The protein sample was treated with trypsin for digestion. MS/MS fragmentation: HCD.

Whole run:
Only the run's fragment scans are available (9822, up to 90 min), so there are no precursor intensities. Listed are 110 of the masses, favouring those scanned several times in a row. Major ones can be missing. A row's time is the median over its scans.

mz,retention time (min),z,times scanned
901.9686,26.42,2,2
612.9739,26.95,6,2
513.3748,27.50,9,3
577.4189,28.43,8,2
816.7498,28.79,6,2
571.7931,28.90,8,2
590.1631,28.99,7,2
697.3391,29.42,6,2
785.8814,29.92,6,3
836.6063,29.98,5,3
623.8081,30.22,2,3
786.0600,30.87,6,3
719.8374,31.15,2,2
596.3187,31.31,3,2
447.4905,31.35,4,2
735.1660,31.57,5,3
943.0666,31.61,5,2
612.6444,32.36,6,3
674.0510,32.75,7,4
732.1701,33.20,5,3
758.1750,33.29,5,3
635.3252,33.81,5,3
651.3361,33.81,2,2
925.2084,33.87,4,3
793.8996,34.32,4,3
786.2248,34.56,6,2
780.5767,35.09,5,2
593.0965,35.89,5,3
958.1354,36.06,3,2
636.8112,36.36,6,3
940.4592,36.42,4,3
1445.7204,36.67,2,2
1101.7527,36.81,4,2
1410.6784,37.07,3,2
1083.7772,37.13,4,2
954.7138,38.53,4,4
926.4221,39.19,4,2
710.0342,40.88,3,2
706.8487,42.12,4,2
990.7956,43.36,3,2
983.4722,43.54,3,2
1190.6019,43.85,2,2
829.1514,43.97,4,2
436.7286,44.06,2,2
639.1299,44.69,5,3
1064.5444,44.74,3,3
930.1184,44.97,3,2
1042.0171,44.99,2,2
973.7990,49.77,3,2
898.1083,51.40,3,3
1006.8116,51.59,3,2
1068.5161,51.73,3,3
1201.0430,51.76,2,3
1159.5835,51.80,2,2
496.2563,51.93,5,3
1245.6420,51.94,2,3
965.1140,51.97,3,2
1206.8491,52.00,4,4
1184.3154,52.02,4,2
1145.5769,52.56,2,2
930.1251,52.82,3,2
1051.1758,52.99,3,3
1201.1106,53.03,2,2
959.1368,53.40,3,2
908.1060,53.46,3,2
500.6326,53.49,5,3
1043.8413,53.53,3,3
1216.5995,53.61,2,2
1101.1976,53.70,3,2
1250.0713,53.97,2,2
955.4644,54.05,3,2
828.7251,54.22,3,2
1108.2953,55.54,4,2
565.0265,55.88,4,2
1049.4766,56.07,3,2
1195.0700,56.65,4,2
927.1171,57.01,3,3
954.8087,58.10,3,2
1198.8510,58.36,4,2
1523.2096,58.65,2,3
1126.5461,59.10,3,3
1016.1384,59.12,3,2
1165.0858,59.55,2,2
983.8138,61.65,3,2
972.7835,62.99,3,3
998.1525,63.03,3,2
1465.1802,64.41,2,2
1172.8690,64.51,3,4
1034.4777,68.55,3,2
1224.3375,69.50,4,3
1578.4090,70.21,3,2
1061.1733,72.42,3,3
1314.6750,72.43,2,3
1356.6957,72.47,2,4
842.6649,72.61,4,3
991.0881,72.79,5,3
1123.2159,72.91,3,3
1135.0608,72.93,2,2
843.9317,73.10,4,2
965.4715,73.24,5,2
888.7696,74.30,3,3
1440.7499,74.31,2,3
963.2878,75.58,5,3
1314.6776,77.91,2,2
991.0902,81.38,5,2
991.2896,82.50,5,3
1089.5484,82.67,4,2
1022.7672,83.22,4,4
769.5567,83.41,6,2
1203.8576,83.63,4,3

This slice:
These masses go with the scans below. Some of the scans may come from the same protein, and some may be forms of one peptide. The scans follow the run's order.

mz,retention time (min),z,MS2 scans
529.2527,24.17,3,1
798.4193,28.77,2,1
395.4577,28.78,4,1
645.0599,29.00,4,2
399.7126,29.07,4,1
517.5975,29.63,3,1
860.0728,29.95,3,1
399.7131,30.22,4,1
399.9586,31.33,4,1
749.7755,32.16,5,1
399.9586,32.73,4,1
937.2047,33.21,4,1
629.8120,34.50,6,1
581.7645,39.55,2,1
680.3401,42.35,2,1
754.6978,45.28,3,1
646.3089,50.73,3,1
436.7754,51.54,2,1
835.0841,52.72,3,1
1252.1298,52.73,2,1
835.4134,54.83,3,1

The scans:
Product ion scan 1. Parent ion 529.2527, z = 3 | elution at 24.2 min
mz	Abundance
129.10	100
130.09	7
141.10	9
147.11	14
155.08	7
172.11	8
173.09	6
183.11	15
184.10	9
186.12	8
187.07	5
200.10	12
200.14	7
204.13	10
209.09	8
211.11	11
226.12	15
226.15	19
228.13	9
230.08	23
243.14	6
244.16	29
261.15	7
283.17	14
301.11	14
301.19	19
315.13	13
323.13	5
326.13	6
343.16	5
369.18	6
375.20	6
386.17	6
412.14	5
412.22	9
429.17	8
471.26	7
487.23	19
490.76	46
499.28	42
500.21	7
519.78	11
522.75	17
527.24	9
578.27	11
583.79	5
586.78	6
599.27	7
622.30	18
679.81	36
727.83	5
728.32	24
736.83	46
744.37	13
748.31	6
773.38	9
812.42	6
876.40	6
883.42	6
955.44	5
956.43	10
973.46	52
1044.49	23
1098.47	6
What it could be: {"LNDAQAPKEEDNNK": "99%"}
What each peak is:
y1: 147.11
y2: 261.15
y3: 375.20
y6: 748.31
y7: 876.40
y8: 973.46
y8 2+: 487.23
y9: 1044.49
y9 2+: 522.75
y10 2+: 586.78
y11 2+: 622.30
y12 2+: 679.81
y13 2+: 736.83
b2: 228.13
b3: 343.16
y1-H2O: 129.10
y1-NH3: 130.09
y2-H2O: 243.14
y8-H2O: 955.44
y8-NH3: 956.43
y10-NH3 2+: 578.27
y13-H2O 2+: 727.83
y13-NH3 2+: 728.32
b2-NH3: 211.11
b3-NH3: 326.13
a2: 200.14
internal NDA: 301.11
internal DAQ: 315.13
internal DAQA: 386.17
internal NDAQ: 429.17
internal PKEED: 599.27

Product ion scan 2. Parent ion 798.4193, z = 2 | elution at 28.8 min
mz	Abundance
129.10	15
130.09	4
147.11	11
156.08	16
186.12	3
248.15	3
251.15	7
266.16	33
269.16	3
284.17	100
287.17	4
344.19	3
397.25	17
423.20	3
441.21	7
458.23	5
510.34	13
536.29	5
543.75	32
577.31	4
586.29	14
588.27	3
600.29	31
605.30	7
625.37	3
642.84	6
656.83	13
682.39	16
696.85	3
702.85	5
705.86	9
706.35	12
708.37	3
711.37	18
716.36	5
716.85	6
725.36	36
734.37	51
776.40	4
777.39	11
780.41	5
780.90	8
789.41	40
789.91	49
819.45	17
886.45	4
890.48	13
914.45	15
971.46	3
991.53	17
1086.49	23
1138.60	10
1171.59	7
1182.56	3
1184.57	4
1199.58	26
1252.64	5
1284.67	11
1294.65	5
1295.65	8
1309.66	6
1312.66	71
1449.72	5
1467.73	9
What it could be: {"KGTGNFTAHGDIIHK": "99%"}
What each peak is:
y1: 147.11
y2: 284.17
y3: 397.25
y4: 510.34
y5: 625.37
y6: 682.39
y7: 819.45
y8: 890.48
y9: 991.53
y10: 1138.60
y11: 1252.64
y12: 1309.66
y13 2+: 705.86
y14: 1467.73
y14 2+: 734.37
b2: 186.12
b3: 287.17
b4: 344.19
b5: 458.23
b6: 605.30
b7: 706.35
b8: 777.39
b9: 914.45
b10: 971.46
b11: 1086.49
b11 2+: 543.75
b12: 1199.58
b12 2+: 600.29
b13: 1312.66
b13 2+: 656.83
b14: 1449.72
b14 2+: 725.36
y1-H2O: 129.10
y1-NH3: 130.09
y2-H2O: 266.16
y13-H2O 2+: 696.85
b3-H2O: 269.16
b5-NH3: 441.21
b6-NH3: 588.27
b12-NH3: 1182.56
b13-H2O: 1294.65
b14-H2O 2+: 716.36
b14-NH3 2+: 716.85
a6: 577.31
a9: 886.45
a12: 1171.59
a13: 1284.67
p-H2O 2+: 789.41
p-NH3 2+: 789.91
internal IH: 251.15
internal HGDI: 423.20

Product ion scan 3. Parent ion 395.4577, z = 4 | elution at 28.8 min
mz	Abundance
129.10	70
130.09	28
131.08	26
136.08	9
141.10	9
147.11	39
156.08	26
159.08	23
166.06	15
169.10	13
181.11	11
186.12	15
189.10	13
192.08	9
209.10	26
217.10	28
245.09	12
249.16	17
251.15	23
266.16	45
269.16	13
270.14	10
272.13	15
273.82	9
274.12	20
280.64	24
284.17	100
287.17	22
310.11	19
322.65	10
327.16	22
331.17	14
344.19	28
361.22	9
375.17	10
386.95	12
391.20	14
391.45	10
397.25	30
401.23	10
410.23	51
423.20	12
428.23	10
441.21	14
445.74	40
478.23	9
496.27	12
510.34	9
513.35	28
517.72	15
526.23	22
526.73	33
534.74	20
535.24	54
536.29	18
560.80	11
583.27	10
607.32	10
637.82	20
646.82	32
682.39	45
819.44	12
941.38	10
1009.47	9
Against scan 2, this peptide measures about 17.02 Da lighter. Recurring here: that scan's b3, b4, y1, y2, y3, y4, y6 and y7. Moved by the same mass, divided by the ion's charge: that scan's b5 to 441.21, b11 2+ to 535.24.
What it could be: {"KGTGN(-nh3)FTAHGDIIHK": "75%", "anything else": "25%"}
What each peak is:
y1: 147.11
y2: 284.17
y3: 397.25
y4: 510.34
y6: 682.39
y7: 819.44
y7 2+: 410.23
y7 3+: 273.82
y8 2+: 445.74
y9 2+: 496.27
y12 2+: 646.82
b2: 186.12
b3: 287.17
b4: 344.19
b5: 441.21
b11 2+: 535.24
b14 3+: 478.23
y1-H2O: 129.10
y1-NH3: 130.09
y2-H2O: 266.16
y10-H2O 2+: 560.80
y12-H2O 2+: 637.82
b2-NH3: 169.10
b3-H2O: 269.16
b3-NH3: 270.14
b4-NH3: 327.16
b5-H2O: 423.20
b11-H2O 2+: 526.23
b11-NH3 2+: 526.73
b12-NH3 2+: 583.27
p-NH3 4+: 391.20
internal GT-CO: 131.08
internal GT: 159.08
internal AH-CO: 181.11
internal AH: 209.10
internal N(-nh3)F-CO: 217.10
internal N(-nh3)F: 245.09
internal IH: 251.15
internal HGD: 310.11
p-NH3 4+ 13C: 391.45

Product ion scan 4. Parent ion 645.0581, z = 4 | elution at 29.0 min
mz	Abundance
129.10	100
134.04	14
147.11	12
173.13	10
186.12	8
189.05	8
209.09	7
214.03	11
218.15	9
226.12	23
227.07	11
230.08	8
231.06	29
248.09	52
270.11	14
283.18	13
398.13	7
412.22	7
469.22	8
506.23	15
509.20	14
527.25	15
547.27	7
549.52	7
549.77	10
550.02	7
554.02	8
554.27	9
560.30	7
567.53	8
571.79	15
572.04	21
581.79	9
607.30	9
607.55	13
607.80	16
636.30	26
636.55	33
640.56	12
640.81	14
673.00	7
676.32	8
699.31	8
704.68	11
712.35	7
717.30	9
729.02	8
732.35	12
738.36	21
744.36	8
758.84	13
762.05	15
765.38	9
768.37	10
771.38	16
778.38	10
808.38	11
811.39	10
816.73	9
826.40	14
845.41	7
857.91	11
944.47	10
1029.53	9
What it could be: {"EDGNKPGKEDGNGVHVVKPGDTVND": "90%"}
What each peak is:
y1: 134.04
y2: 248.09
y7: 717.30
y8: 845.41
y9: 944.47
y23 3+: 778.38
y24 3+: 816.73
b8: 826.40
b14 2+: 699.31
b22 3+: 744.36
y2-H2O: 230.08
y2-NH3: 231.06
y11-H2O 2+: 581.79
b2-H2O: 227.07
b4-H2O: 398.13
b8-H2O: 808.38
b9-H2O 2+: 469.22
b15-H2O 2+: 758.84
b17-H2O 2+: 857.91
p-H2O 4+: 640.56
p-NH3 4+: 640.81
internal PGD: 270.11
internal KPG: 283.18
internal PGKE: 412.22
internal PGKED: 527.25

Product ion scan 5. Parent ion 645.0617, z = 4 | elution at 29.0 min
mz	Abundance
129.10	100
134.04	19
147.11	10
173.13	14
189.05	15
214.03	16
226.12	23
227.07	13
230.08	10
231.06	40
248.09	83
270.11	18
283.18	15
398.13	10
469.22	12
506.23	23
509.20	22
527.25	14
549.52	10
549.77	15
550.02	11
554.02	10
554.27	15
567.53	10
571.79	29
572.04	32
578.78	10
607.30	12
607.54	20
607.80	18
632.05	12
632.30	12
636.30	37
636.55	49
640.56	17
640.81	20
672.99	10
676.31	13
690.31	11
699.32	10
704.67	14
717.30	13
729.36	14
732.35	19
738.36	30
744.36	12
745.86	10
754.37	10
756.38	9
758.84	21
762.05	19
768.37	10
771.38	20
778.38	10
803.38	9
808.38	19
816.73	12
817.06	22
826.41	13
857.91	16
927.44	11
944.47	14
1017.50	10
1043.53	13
The same precursor as scan 4 and at about the same time. Recurring here: that scan's b14 2+, b22 3+, y1, y2, y7, y9, y23 3+ and y24 3+.
What it could be: {"EDGNKPGKEDGNGVHVVKPGDTVND": "99%"}
What each peak is:
y1: 134.04
y2: 248.09
y7: 717.30
y9: 944.47
y10: 1043.53
y15 2+: 754.37
y20 2+: 1017.50
y23 3+: 778.38
y24 3+: 816.73
b8: 826.41
b14 2+: 699.32
b22 3+: 744.36
y2-H2O: 230.08
y2-NH3: 231.06
y9-NH3: 927.44
y15-NH3 2+: 745.86
y16-NH3 2+: 803.38
b2-H2O: 227.07
b4-H2O: 398.13
b8-H2O: 808.38
b9-H2O 2+: 469.22
b14-H2O 2+: 690.31
b15-H2O 2+: 758.84
b17-H2O 2+: 857.91
p-H2O 4+: 640.56
p-NH3 4+: 640.81
internal PGD: 270.11
internal KPG: 283.18
internal PGKED: 527.25
y24 3+ 13C: 817.06

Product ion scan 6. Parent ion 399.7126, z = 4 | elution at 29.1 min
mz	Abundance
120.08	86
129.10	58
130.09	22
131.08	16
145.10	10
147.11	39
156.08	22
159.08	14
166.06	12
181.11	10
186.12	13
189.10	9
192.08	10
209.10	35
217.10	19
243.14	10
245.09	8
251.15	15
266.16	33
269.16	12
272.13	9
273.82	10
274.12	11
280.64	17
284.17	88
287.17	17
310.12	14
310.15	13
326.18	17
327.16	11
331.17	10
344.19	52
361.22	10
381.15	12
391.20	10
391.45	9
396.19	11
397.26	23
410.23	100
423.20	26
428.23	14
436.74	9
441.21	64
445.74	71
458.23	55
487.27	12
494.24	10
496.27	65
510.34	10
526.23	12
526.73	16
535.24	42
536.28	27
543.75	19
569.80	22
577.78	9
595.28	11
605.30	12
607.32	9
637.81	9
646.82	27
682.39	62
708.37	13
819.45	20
The same neutral mass as scan 2, in a different charge state and at about the same time. Recurring here: that scan's b6, b11 2+, y1, y2, y3, y4, y6 and y7.
What it could be: {"KGTGNFTAHGDIIHK": "99%"}
What each peak is:
y1: 147.11
y2: 284.17
y3: 397.26
y4: 510.34
y6: 682.39
y7: 819.45
y7 2+: 410.23
y7 3+: 273.82
y8 2+: 445.74
y9 2+: 496.27
y10 2+: 569.80
b2: 186.12
b3: 287.17
b4: 344.19
b5: 458.23
b6: 605.30
b11 2+: 543.75
y1-H2O: 129.10
y1-NH3: 130.09
y2-H2O: 266.16
y8-H2O 2+: 436.74
y9-H2O 2+: 487.27
y12-NH3 2+: 646.82
b3-H2O: 269.16
b4-H2O: 326.18
b4-NH3: 327.16
b5-NH3: 441.21
b11-NH3 2+: 535.24
internal GT-CO: 131.08
internal GT: 159.08
internal AH-CO: 181.11
internal AH: 209.10
internal IH: 251.15
internal TAH: 310.15
internal AHGD: 381.15
internal HGDI: 423.20
immonium F: 120.08

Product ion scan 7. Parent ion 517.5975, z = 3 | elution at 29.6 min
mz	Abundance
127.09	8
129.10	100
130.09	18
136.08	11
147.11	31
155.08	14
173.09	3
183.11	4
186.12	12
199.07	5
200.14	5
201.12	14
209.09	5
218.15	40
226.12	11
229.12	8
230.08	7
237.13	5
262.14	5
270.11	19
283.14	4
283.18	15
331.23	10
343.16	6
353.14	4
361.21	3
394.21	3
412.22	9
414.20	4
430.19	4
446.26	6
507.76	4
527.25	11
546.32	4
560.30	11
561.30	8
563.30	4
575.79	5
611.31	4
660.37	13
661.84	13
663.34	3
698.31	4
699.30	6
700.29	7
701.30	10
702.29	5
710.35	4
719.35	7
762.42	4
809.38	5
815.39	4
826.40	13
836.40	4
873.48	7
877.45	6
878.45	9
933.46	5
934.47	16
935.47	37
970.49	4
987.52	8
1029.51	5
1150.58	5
What it could be: {"IDTAYNNVNGKVDK": "99%"}
What each peak is:
y1: 147.11
y2: 262.14
y3: 361.21
y5: 546.32
y6: 660.37
y8: 873.48
y9: 987.52
y10: 1150.58
y10 2+: 575.79
y11 2+: 611.31
y12 2+: 661.84
y13 2+: 719.35
b2: 229.12
y1-H2O: 129.10
y1-NH3: 130.09
y9-NH3: 970.49
y13-H2O 2+: 710.35
a2: 201.12
immonium Y: 136.08

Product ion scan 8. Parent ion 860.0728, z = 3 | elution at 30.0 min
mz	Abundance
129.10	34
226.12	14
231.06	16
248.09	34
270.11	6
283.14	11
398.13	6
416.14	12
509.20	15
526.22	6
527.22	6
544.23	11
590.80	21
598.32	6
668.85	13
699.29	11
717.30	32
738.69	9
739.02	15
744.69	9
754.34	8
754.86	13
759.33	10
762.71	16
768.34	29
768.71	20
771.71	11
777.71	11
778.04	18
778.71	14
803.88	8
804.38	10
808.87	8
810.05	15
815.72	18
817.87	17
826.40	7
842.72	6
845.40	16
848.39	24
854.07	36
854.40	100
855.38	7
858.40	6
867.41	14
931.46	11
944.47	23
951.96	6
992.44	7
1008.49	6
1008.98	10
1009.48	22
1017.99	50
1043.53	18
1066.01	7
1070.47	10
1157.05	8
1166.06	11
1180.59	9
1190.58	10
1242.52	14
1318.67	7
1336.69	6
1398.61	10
Relative to scan 5, the neutral mass is about 0.98 Da heavier. The peaks in common include that scan's b8, y2, y7, y9 and y10. Shifted by that mass, divided by the ion's charge: scan 5's y20 2+ to 1017.99, y23 3+ to 778.71.
What it could be: {"EDGNKPGKEDGN(deam)GVHVVKPGDTVND": "98%"}
What each peak is:
y2: 248.09
y7: 717.30
y8: 845.40
y9: 944.47
y10: 1043.53
y11: 1180.59
y11 2+: 590.80
y13: 1336.69
y13 2+: 668.85
y20 2+: 1017.99
y23 3+: 778.71
b4: 416.14
b5: 544.23
b8: 826.40
b10: 1070.47
b12: 1242.52
b14: 1398.61
b15 2+: 768.34
b16 2+: 817.87
b17 2+: 867.41
b18 2+: 931.46
b20 2+: 1008.49
b21 2+: 1066.01
b23 2+: 1166.06
y2-NH3: 231.06
y7-H2O: 699.29
y13-H2O: 1318.67
y16-NH3 2+: 803.88
y20-H2O 2+: 1008.98
y20-NH3 2+: 1009.48
b4-H2O: 398.13
b5-H2O: 526.22
b15-H2O 2+: 759.33
b16-H2O 2+: 808.87
b17-H2O 2+: 858.40
b23-H2O 2+: 1157.05
p-H2O 3+: 854.07
p-NH3 3+: 854.40
internal PGD: 270.11
y16-NH3 2+ 13C: 804.38

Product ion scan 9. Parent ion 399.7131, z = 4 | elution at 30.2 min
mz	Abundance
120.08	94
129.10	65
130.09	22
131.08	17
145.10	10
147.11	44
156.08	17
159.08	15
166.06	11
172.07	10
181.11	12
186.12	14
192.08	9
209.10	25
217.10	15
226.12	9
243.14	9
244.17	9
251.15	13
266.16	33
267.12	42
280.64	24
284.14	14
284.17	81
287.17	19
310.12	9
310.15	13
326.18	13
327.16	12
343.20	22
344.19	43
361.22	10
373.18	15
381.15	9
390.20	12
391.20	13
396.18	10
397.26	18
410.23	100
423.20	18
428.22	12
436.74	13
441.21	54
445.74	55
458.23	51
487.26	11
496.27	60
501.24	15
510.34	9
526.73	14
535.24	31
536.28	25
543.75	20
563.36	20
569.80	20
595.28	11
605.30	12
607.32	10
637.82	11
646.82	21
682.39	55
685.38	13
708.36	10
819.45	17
The same neutral mass as scan 2, in a different charge state. The peaks in common include that scan's b5, b6, b11 2+, y1, y2, y4, y6 and y7.
What it could be: {"KGTGNFTAHGDIIHK": "99%"}
What each peak is:
y1: 147.11
y2: 284.17
y4: 510.34
y6: 682.39
y7: 819.45
y7 2+: 410.23
y8 2+: 445.74
y9 2+: 496.27
y10 2+: 569.80
b2: 186.12
b3: 287.17
b4: 344.19
b5: 458.23
b6: 605.30
b11 2+: 543.75
y1-H2O: 129.10
y1-NH3: 130.09
y2-H2O: 266.16
y8-H2O 2+: 436.74
y9-H2O 2+: 487.26
y12-NH3 2+: 646.82
b4-H2O: 326.18
b4-NH3: 327.16
b5-NH3: 441.21
b11-NH3 2+: 535.24
internal GT-CO: 131.08
internal GT: 159.08
internal GN: 172.07
internal AH-CO: 181.11
internal AH: 209.10
internal IH: 251.15
internal HGD: 310.12
internal TAH: 310.15
internal AHGD: 381.15
internal HGDI: 423.20
immonium F: 120.08

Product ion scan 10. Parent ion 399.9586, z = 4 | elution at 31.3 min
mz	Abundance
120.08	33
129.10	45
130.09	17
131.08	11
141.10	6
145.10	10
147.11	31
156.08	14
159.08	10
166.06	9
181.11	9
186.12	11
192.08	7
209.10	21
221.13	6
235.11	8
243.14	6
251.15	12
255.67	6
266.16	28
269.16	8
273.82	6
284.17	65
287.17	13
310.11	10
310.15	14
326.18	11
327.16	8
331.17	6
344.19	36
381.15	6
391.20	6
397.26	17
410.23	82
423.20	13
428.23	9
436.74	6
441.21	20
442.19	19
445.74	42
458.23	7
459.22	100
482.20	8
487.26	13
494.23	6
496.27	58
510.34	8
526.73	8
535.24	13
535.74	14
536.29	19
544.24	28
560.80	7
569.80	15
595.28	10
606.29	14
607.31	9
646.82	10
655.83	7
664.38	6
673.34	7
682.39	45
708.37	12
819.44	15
Relative to scan 2, this peptide measures about 0.98 Da heavier. The peaks in common include that scan's b3, b4, y1, y2, y3, y4, y6 and y7. Moved by the same mass, divided by the ion's charge: scan 2's b5 to 459.22, b6 to 606.29, b11 2+ to 544.24.
What it could be: {"KGTGN(deam)FTAHGDIIHK": "99%"}
What each peak is:
y1: 147.11
y2: 284.17
y3: 397.26
y4: 510.34
y4 2+: 255.67
y6: 682.39
y7: 819.44
y7 2+: 410.23
y7 3+: 273.82
y8 2+: 445.74
y9 2+: 496.27
y10 2+: 569.80
y12 2+: 655.83
b2: 186.12
b3: 287.17
b4: 344.19
b5: 459.22
b6: 606.29
b11 2+: 544.24
y1-H2O: 129.10
y1-NH3: 130.09
y2-H2O: 266.16
y6-H2O: 664.38
y8-H2O 2+: 436.74
y9-H2O 2+: 487.26
y10-H2O 2+: 560.80
y12-H2O 2+: 646.82
b3-H2O: 269.16
b4-H2O: 326.18
b4-NH3: 327.16
b5-H2O: 441.21
b5-NH3: 442.19
b11-H2O 2+: 535.24
internal GT-CO: 131.08
internal GT: 159.08
internal AH-CO: 181.11
internal AH: 209.10
internal IH: 251.15
internal HGD: 310.11
internal TAH: 310.15
internal AHGD: 381.15
internal HGDI: 423.20
immonium F: 120.08
b11-H2O 2+ 13C: 535.74

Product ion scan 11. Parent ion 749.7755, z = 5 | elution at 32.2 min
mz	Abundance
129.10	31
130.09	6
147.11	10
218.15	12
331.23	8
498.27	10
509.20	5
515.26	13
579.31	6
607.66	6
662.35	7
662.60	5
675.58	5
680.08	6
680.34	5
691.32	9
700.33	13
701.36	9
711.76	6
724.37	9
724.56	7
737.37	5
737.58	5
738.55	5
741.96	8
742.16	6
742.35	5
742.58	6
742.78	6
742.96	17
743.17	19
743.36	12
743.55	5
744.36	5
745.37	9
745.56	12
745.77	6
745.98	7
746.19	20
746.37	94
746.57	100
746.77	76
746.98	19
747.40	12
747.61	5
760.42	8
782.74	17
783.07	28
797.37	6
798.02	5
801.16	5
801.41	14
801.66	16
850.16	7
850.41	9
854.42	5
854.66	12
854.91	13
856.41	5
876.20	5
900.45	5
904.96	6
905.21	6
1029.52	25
What it could be: {"EDGNKPSKEDGNKPGKEDGNGVHVVKPGDTVNDIAK": "90%"}
What each peak is:
y1: 147.11
y2: 218.15
y3: 331.23
y7: 760.42
y10: 1029.52
y10 2+: 515.26
y11 2+: 579.31
y14 3+: 498.27
y23 3+: 782.74
b8: 856.41
b13 2+: 700.33
b23 3+: 797.37
y1-H2O: 129.10
y1-NH3: 130.09
b13-H2O 2+: 691.32
p-NH3 5+: 746.37
p-NH3 5+ 13C: 746.57
p-NH3 5+ 13C2: 746.77
p-NH3 5+ 13C3: 746.98
y23 3+ 13C: 783.07

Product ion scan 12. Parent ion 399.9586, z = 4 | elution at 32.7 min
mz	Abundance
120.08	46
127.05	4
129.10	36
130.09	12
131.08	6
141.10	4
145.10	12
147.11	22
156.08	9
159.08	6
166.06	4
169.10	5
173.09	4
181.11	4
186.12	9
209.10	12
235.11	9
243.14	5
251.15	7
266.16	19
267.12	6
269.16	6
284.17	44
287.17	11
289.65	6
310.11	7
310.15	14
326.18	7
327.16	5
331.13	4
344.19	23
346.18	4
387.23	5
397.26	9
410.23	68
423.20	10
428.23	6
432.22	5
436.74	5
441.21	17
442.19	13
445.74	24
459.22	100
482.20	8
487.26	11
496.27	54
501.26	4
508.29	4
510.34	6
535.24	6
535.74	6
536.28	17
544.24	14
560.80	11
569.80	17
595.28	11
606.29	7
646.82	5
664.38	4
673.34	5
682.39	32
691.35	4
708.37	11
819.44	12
The same precursor as scan 10. Recurring here: that scan's y3, y4, y6, y7, y7 2+, y8 2+, y9 2+ and y10 2+.
What it could be: {"KGTGN(deam)FTAHGDIIHK": "99%"}
What each peak is:
y1: 147.11
y2: 284.17
y3: 397.26
y4: 510.34
y6: 682.39
y7: 819.44
y7 2+: 410.23
y8 2+: 445.74
y9 2+: 496.27
y10 2+: 569.80
b2: 186.12
b3: 287.17
b4: 344.19
b5: 459.22
b6: 606.29
b11 2+: 544.24
y1-H2O: 129.10
y1-NH3: 130.09
y2-H2O: 266.16
y6-H2O: 664.38
y8-H2O 2+: 436.74
y9-H2O 2+: 487.26
y10-H2O 2+: 560.80
y12-H2O 2+: 646.82
b2-NH3: 169.10
b3-H2O: 269.16
b4-H2O: 326.18
b4-NH3: 327.16
b5-H2O: 441.21
b5-NH3: 442.19
b11-H2O 2+: 535.24
internal GT-CO: 131.08
internal TA-CO: 145.10
internal GT: 159.08
internal TA: 173.09
internal AH-CO: 181.11
internal AH: 209.10
internal IH: 251.15
internal HGD: 310.11
internal TAH: 310.15
internal GTGN(deam): 331.13
internal HGDI: 423.20
immonium F: 120.08
b11-H2O 2+ 13C: 535.74

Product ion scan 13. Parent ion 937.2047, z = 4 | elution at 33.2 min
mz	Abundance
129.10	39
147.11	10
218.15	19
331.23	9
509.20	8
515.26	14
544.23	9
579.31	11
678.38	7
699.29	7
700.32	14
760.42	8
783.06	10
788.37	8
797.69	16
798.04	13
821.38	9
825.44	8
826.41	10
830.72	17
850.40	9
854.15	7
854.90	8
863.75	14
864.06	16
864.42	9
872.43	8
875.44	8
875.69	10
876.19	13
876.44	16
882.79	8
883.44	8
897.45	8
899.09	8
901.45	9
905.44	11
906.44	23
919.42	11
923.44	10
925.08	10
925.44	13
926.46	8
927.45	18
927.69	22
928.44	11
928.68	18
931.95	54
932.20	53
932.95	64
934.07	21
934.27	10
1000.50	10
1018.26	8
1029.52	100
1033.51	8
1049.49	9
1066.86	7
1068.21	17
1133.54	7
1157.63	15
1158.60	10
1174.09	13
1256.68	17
Compared with scan 11, this peptide measures about 0.95 Da heavier. Recurring here: scan 11's b13 2+, y1, y2, y3, y7, y10, y10 2+ and y11 2+. Moved by the same mass, divided by the ion's charge: scan 11's b23 3+ to 797.69, y23 3+ to 783.06.
What it could be: {"EDGNKPSKEDGNKPGKEDGN(deam)GVHVVKPGDTVNDIAK": "55%", "anything else": "45%"}
What each peak is:
y1: 147.11
y2: 218.15
y3: 331.23
y7: 760.42
y8: 875.44
y10: 1029.52
y10 2+: 515.26
y11: 1157.63
y11 2+: 579.31
y12: 1256.68
y13 2+: 678.38
y23 2+: 1174.09
y23 3+: 783.06
y26 3+: 882.79
y31 3+: 1068.21
y34 4+: 876.19
b5: 544.23
b13 2+: 700.32
b20 2+: 1049.49
b23 3+: 797.69
b24 3+: 830.72
b25 3+: 863.75
b26 3+: 906.44
y1-H2O: 129.10
p-NH3 4+: 932.95
y34 4+ 13C: 876.44

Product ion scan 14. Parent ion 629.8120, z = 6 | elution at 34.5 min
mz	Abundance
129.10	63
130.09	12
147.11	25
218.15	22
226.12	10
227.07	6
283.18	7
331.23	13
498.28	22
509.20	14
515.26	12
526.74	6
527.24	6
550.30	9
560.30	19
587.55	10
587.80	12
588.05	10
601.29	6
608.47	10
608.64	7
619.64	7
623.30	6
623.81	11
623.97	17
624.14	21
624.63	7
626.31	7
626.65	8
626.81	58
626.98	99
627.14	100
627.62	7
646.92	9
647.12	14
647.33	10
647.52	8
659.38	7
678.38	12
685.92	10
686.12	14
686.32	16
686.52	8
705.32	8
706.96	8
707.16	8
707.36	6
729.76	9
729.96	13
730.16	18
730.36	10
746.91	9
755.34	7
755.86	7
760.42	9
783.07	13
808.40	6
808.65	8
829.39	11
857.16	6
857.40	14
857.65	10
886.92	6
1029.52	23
What it could be: {"EDNNKPGKEDGNKPGKEDGN(deam)GVHVVKPGDTVNDIAK via the M+1 peak": "55%", "EDNNKPGKEDGN(deam)KPGKEDGNGVHVVKPGDTVNDIAK via the M+1 peak": "15%", "EDNN(deam)KPGKEDGNKPGKEDGNGVHVVKPGDTVNDIAK via the M+1 peak": "5%", "EDN(deam)NKPGKEDGNKPGKEDGNGVHVVKPGDTVNDIAK via the M+1 peak": "5%", "anything else": "20%"}
What each peak is, assuming the first:
y1: 147.11
y2: 218.15
y3: 331.23
y5: 560.30
y7: 760.42
y10: 1029.52
y10 2+: 515.26
y13 2+: 678.38
y14 2+: 746.91
y14 3+: 498.28
y16 3+: 550.30
y23 3+: 783.07
b7: 755.34
y1-H2O: 129.10
y1-NH3: 130.09
b2-H2O: 227.07
b13-NH3 2+: 705.32
p-H2O 6+: 626.65
p-NH3 6+: 626.81
internal KPG: 283.18
p-NH3 6+ 13C: 626.98
p-NH3 6+ 13C2: 627.14

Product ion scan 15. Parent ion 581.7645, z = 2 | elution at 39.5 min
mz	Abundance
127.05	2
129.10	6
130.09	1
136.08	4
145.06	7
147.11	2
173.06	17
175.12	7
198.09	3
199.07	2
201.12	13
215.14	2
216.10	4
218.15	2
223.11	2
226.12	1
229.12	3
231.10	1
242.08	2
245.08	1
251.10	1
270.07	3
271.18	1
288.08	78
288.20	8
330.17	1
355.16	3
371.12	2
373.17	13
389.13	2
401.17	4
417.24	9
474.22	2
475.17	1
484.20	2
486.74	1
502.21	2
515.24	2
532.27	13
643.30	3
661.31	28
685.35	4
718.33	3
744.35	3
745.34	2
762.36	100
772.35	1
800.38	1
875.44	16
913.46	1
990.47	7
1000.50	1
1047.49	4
What it could be: {"N(deam)GDITEDELR": "99%"}
What each peak is:
y1: 175.12
y2: 288.20
y3: 417.24
y4: 532.27
y5: 661.31
y6: 762.36
y7: 875.44
y8: 990.47
y9: 1047.49
b2: 173.06
b3: 288.08
b4: 401.17
b5: 502.21
y2-NH3: 271.18
y4-NH3: 515.24
y5-H2O: 643.30
y6-H2O: 744.35
y6-NH3: 745.34
y6-NH3 2+: 373.17
y8-H2O 2+: 486.74
b3-H2O: 270.07
b5-H2O: 484.20
a2: 145.06
a5: 474.22
internal DI-CO: 201.12
internal IT: 215.14
internal DI: 229.12
internal TE: 231.10
internal ED: 245.08
internal DIT: 330.17
internal TEDE: 475.17

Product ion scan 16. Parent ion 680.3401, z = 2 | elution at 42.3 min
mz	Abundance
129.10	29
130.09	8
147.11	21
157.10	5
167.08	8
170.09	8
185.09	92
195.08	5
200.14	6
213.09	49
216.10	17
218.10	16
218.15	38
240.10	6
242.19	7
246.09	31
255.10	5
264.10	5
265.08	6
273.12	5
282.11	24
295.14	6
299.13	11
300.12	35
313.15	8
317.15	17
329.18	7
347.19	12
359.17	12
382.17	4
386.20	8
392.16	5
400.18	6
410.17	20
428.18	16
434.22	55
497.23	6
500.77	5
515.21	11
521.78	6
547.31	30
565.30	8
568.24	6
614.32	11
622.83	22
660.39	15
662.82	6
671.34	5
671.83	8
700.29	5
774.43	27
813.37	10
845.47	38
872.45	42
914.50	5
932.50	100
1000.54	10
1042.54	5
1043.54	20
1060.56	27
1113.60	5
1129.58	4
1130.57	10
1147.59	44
What it could be: {"DPSQSANLLSEAK": "99%"}
What each peak is:
y1: 147.11
y2: 218.15
y3: 347.19
y4: 434.22
y5: 547.31
y6: 660.39
y7: 774.43
y8: 845.47
y9: 932.50
y10: 1060.56
y11: 1147.59
y12 2+: 622.83
b2: 213.09
b3: 300.12
b4: 428.18
b5: 515.21
b7: 700.29
b8: 813.37
y1-H2O: 129.10
y1-NH3: 130.09
y2-H2O: 200.14
y3-H2O: 329.18
y9-H2O: 914.50
y10-H2O: 1042.54
y10-NH3: 1043.54
y10-H2O 2+: 521.78
y11-H2O: 1129.58
y11-NH3: 1130.57
y11-H2O 2+: 565.30
y12-NH3 2+: 614.32
b2-H2O: 195.08
b3-H2O: 282.11
b4-H2O: 410.17
b6-H2O: 568.24
a2: 185.09
a4: 400.18
p-H2O 2+: 671.34
p-NH3 2+: 671.83
internal SQ: 216.10
internal SAN: 273.12
internal PSQ-H2O: 295.14
internal PSQ: 313.15
internal SANL: 386.20

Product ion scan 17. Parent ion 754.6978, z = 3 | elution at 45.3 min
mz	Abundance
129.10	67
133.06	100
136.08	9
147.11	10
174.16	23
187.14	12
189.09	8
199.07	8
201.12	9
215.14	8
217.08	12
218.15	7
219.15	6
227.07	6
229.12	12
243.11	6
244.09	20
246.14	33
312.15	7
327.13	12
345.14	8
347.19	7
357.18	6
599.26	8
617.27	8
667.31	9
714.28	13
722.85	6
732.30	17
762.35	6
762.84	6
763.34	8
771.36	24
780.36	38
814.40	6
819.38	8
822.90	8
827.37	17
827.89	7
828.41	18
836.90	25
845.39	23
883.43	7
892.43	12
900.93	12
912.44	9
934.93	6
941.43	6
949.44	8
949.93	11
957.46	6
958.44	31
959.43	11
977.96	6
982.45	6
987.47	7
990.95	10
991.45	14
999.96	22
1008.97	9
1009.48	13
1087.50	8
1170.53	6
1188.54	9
What it could be: {"EEKTEDINQTKQDIQDTLN": "99%"}
What each peak is:
y1: 133.06
y2: 246.14
y3: 347.19
b5: 617.27
b6: 732.30
b7: 845.39
b8: 959.43
b9: 1087.50
b10: 1188.54
b12 2+: 722.85
b13 2+: 780.36
b14 2+: 836.90
b15 2+: 900.93
b16 2+: 958.44
b17 2+: 1008.97
y2-NH3: 229.12
y14-H2O 2+: 814.40
b5-H2O: 599.26
b7-H2O: 827.37
b10-H2O: 1170.53
b13-H2O 2+: 771.36
b14-H2O 2+: 827.89
b15-NH3 2+: 892.43
b16-H2O 2+: 949.44
b16-NH3 2+: 949.93
b17-H2O 2+: 999.96
internal TL-CO: 187.14
internal DT-CO: 189.09
internal DT-H2O: 199.07
internal TL: 215.14
internal DT: 217.08
internal NQ: 243.11
internal QD: 244.09
internal QDT-H2O: 327.13
internal QDT: 345.14
internal QDI: 357.18

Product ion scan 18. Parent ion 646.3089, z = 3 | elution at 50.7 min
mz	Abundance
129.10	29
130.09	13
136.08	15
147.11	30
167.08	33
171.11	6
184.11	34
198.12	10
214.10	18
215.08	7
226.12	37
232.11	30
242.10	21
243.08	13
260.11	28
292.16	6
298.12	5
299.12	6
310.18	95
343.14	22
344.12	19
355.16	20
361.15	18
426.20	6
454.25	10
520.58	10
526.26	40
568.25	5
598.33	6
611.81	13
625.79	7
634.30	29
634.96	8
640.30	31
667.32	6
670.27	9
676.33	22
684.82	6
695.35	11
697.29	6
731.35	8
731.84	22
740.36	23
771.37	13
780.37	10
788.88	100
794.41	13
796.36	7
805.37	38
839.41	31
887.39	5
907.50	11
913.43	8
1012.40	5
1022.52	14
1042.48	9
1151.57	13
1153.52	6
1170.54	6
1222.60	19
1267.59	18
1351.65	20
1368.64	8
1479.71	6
What it could be: {"QMTPQEAEDIVRNDYK": "99%"}
What each peak is:
y1: 147.11
y2: 310.18
y5: 695.35
y6: 794.41
y7: 907.50
y7 2+: 454.25
y8: 1022.52
y9: 1151.57
y10: 1222.60
y10 2+: 611.81
y11: 1351.65
y11 2+: 676.33
y12: 1479.71
y12 2+: 740.36
y13 2+: 788.88
y13 3+: 526.26
y14 2+: 839.41
b2: 260.11
b3: 361.15
y1-H2O: 129.10
y1-NH3: 130.09
y2-H2O: 292.16
y11-H2O 2+: 667.32
y12-H2O 2+: 731.35
y12-NH3 2+: 731.84
y13-NH3 2+: 780.37
b2-H2O: 242.10
b2-NH3: 243.08
b3-H2O: 343.14
b3-NH3: 344.12
b5-H2O: 568.25
b6-H2O: 697.29
b9-H2O: 1012.40
b14-H2O 2+: 805.37
b15-NH3 2+: 887.39
a2: 232.11
p-H2O 3+: 640.30
internal PQ-CO: 198.12
internal PQ: 226.12
internal PQE: 355.16
internal PQEA: 426.20
internal PQEAED: 670.27
immonium Y: 136.08

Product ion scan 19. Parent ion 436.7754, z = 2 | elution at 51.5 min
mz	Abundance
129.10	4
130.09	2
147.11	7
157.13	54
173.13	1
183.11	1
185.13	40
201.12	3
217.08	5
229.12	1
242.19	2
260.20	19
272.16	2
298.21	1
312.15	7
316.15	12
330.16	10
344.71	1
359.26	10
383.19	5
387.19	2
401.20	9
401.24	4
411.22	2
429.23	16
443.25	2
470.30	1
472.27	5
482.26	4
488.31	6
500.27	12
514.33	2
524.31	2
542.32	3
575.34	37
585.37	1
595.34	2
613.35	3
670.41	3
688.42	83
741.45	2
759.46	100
What it could be: {"IALSEVLK": "99%"}
What each peak is:
y1: 147.11
y2: 260.20
y3: 359.26
y4: 488.31
y5: 575.34
y6: 688.42
y6 2+: 344.71
y7: 759.46
b2: 185.13
b3: 298.21
b6: 613.35
y1-H2O: 129.10
y1-NH3: 130.09
y2-H2O: 242.19
y4-H2O: 470.30
y6-H2O: 670.41
y7-H2O: 741.45
b6-H2O: 595.34
a2: 157.13
internal LS-CO: 173.13
internal LS-H2O: 183.11
internal LS: 201.12
internal SE: 217.08
internal EV: 229.12
internal ALS: 272.16
internal LSE-H2O: 312.15
internal SEV: 316.15
internal LSE: 330.16
internal ALSE: 401.20
internal LSEV: 429.23

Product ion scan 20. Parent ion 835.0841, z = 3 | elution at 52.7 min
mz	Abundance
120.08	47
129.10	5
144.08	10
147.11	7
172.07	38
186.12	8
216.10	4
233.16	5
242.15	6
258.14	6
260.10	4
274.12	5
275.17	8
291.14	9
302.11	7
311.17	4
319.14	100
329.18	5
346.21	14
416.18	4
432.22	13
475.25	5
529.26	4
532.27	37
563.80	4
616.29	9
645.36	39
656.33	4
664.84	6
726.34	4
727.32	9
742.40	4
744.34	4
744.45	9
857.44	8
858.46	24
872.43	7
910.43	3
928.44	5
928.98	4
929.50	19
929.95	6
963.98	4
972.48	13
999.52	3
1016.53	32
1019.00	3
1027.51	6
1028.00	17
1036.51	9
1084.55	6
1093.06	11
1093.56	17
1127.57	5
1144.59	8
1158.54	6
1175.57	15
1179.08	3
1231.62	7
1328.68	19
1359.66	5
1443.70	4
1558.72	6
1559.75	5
What it could be: {"NGFIQSLKDDPSQSNNLLGEAQK": "99%"}
What each peak is:
y1: 147.11
y2: 275.17
y3: 346.21
y4: 475.25
y5: 532.27
y6: 645.36
y16 2+: 872.43
y17 2+: 928.98
y18 2+: 972.48
y19 2+: 1036.51
y20 2+: 1093.06
b2: 172.07
b3: 319.14
b4: 432.22
b17 2+: 929.95
b22 2+: 1179.08
y1-H2O: 129.10
y2-NH3: 258.14
y3-NH3: 329.18
y19-H2O 2+: 1027.51
y19-NH3 2+: 1028.00
y20-NH3 2+: 1084.55
b3-NH3: 302.11
a2: 144.08
a3: 291.14
internal QS: 216.10
internal IQ: 242.15
immonium F: 120.08
y20 2+ 13C: 1093.56

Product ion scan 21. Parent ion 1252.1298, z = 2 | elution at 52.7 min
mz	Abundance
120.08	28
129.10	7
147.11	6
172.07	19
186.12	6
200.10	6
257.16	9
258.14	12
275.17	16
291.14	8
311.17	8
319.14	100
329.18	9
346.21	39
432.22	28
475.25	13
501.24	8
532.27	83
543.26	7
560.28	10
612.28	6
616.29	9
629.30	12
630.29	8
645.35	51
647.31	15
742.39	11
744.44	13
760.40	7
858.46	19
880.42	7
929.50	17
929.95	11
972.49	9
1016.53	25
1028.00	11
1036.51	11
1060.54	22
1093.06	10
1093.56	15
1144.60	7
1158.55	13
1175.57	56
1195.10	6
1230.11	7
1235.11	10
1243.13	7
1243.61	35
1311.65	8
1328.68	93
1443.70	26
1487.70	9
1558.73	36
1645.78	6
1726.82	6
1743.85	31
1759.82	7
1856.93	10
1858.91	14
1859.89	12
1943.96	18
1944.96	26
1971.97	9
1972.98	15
The same neutral mass as scan 20, at another charge and at about the same time. Recurring here: scan 20's y2, y3, y4, y5, y6, y18 2+, y19 2+ and y20 2+.
What it could be: {"NGFIQSLKDDPSQSNNLLGEAQK": "99%"}
What each peak is:
y1: 147.11
y2: 275.17
y3: 346.21
y4: 475.25
y5: 532.27
y6: 645.35
y16: 1743.85
y17: 1856.93
y18: 1943.96
y18 2+: 972.49
y19 2+: 1036.51
y20 2+: 1093.06
y22 2+: 1195.10
b2: 172.07
b3: 319.14
b4: 432.22
b5: 560.28
b6: 647.31
b7: 760.40
b17 2+: 929.95
b18: 1971.97
y1-H2O: 129.10
y2-H2O: 257.16
y2-NH3: 258.14
y3-NH3: 329.18
y16-NH3: 1726.82
y19-NH3 2+: 1028.00
b5-NH3: 543.26
b6-H2O: 629.30
b6-NH3: 630.29
b7-H2O: 742.39
a3: 291.14
p-H2O 2+: 1243.13
p-NH3 2+: 1243.61
internal AQ: 200.10
immonium F: 120.08
y20 2+ 13C: 1093.56
y18 13C: 1944.96
b18 13C: 1972.98

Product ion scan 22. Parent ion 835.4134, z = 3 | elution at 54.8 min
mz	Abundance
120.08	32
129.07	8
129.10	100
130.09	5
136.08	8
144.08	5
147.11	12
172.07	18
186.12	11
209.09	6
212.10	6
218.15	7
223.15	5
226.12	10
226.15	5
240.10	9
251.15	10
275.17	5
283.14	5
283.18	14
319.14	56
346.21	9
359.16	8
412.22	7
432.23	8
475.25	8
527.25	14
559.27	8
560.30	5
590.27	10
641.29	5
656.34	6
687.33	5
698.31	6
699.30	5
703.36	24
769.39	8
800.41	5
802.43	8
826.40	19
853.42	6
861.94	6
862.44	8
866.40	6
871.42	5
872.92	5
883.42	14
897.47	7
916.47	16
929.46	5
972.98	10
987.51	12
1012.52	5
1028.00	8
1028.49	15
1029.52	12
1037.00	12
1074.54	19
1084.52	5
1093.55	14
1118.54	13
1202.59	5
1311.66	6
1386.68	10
What it could be: {"NGFIQSLKDDPSQSNN(deam)LLGEAQK": "50%", "NGFIQSLKDDPSQSN(deam)NLLGEAQK": "45%"}
Localization is not certain.
What each peak is, assuming the first:
y1: 147.11
y2: 275.17
y3: 346.21
y4: 475.25
y9: 987.51
y10: 1074.54
y11: 1202.59
y13: 1386.68
y16 2+: 872.92
y17 2+: 929.46
y18 2+: 972.98
y19 2+: 1037.00
y20 2+: 1093.55
b2: 172.07
b3: 319.14
b4: 432.23
b10: 1118.54
y1-H2O: 129.10
y1-NH3: 130.09
y19-H2O 2+: 1028.00
y19-NH3 2+: 1028.49
a2: 144.08
internal KDD: 359.16
immonium F: 120.08

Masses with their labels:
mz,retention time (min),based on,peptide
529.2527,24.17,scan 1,LNDAQAPKEEDNNK
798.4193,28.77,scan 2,KGTGNFTAHGDIIHK
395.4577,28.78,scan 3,KGTGN(-nh3)FTAHGDIIHK (uncertain)
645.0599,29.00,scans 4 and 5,EDGNKPGKEDGNGVHVVKPGDTVND
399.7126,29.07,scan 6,KGTGNFTAHGDIIHK
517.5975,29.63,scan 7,IDTAYNNVNGKVDK
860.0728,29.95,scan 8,EDGNKPGKEDGN(deam)GVHVVKPGDTVND
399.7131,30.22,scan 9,KGTGNFTAHGDIIHK
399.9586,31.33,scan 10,KGTGN(deam)FTAHGDIIHK
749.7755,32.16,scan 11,EDGNKPSKEDGNKPGKEDGNGVHVVKPGDTVNDIAK
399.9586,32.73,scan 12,KGTGN(deam)FTAHGDIIHK
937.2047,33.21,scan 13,EDGNKPSKEDGNKPGKEDGN(deam)GVHVVKPGDTVNDIAK (uncertain)
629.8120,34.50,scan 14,EDNNKPGKEDGNKPGKEDGN(deam)GVHVVKPGDTVNDIAK via the M+1 peak (uncertain)
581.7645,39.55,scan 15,N(deam)GDITEDELR
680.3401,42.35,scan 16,DPSQSANLLSEAK
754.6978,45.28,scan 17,EEKTEDINQTKQDIQDTLN
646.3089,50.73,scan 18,QMTPQEAEDIVRNDYK
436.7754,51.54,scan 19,IALSEVLK
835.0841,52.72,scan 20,NGFIQSLKDDPSQSNNLLGEAQK
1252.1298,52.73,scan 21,NGFIQSLKDDPSQSNNLLGEAQK
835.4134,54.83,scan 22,NGFIQSLKDDPSQSNN(deam)LLGEAQK (site uncertain)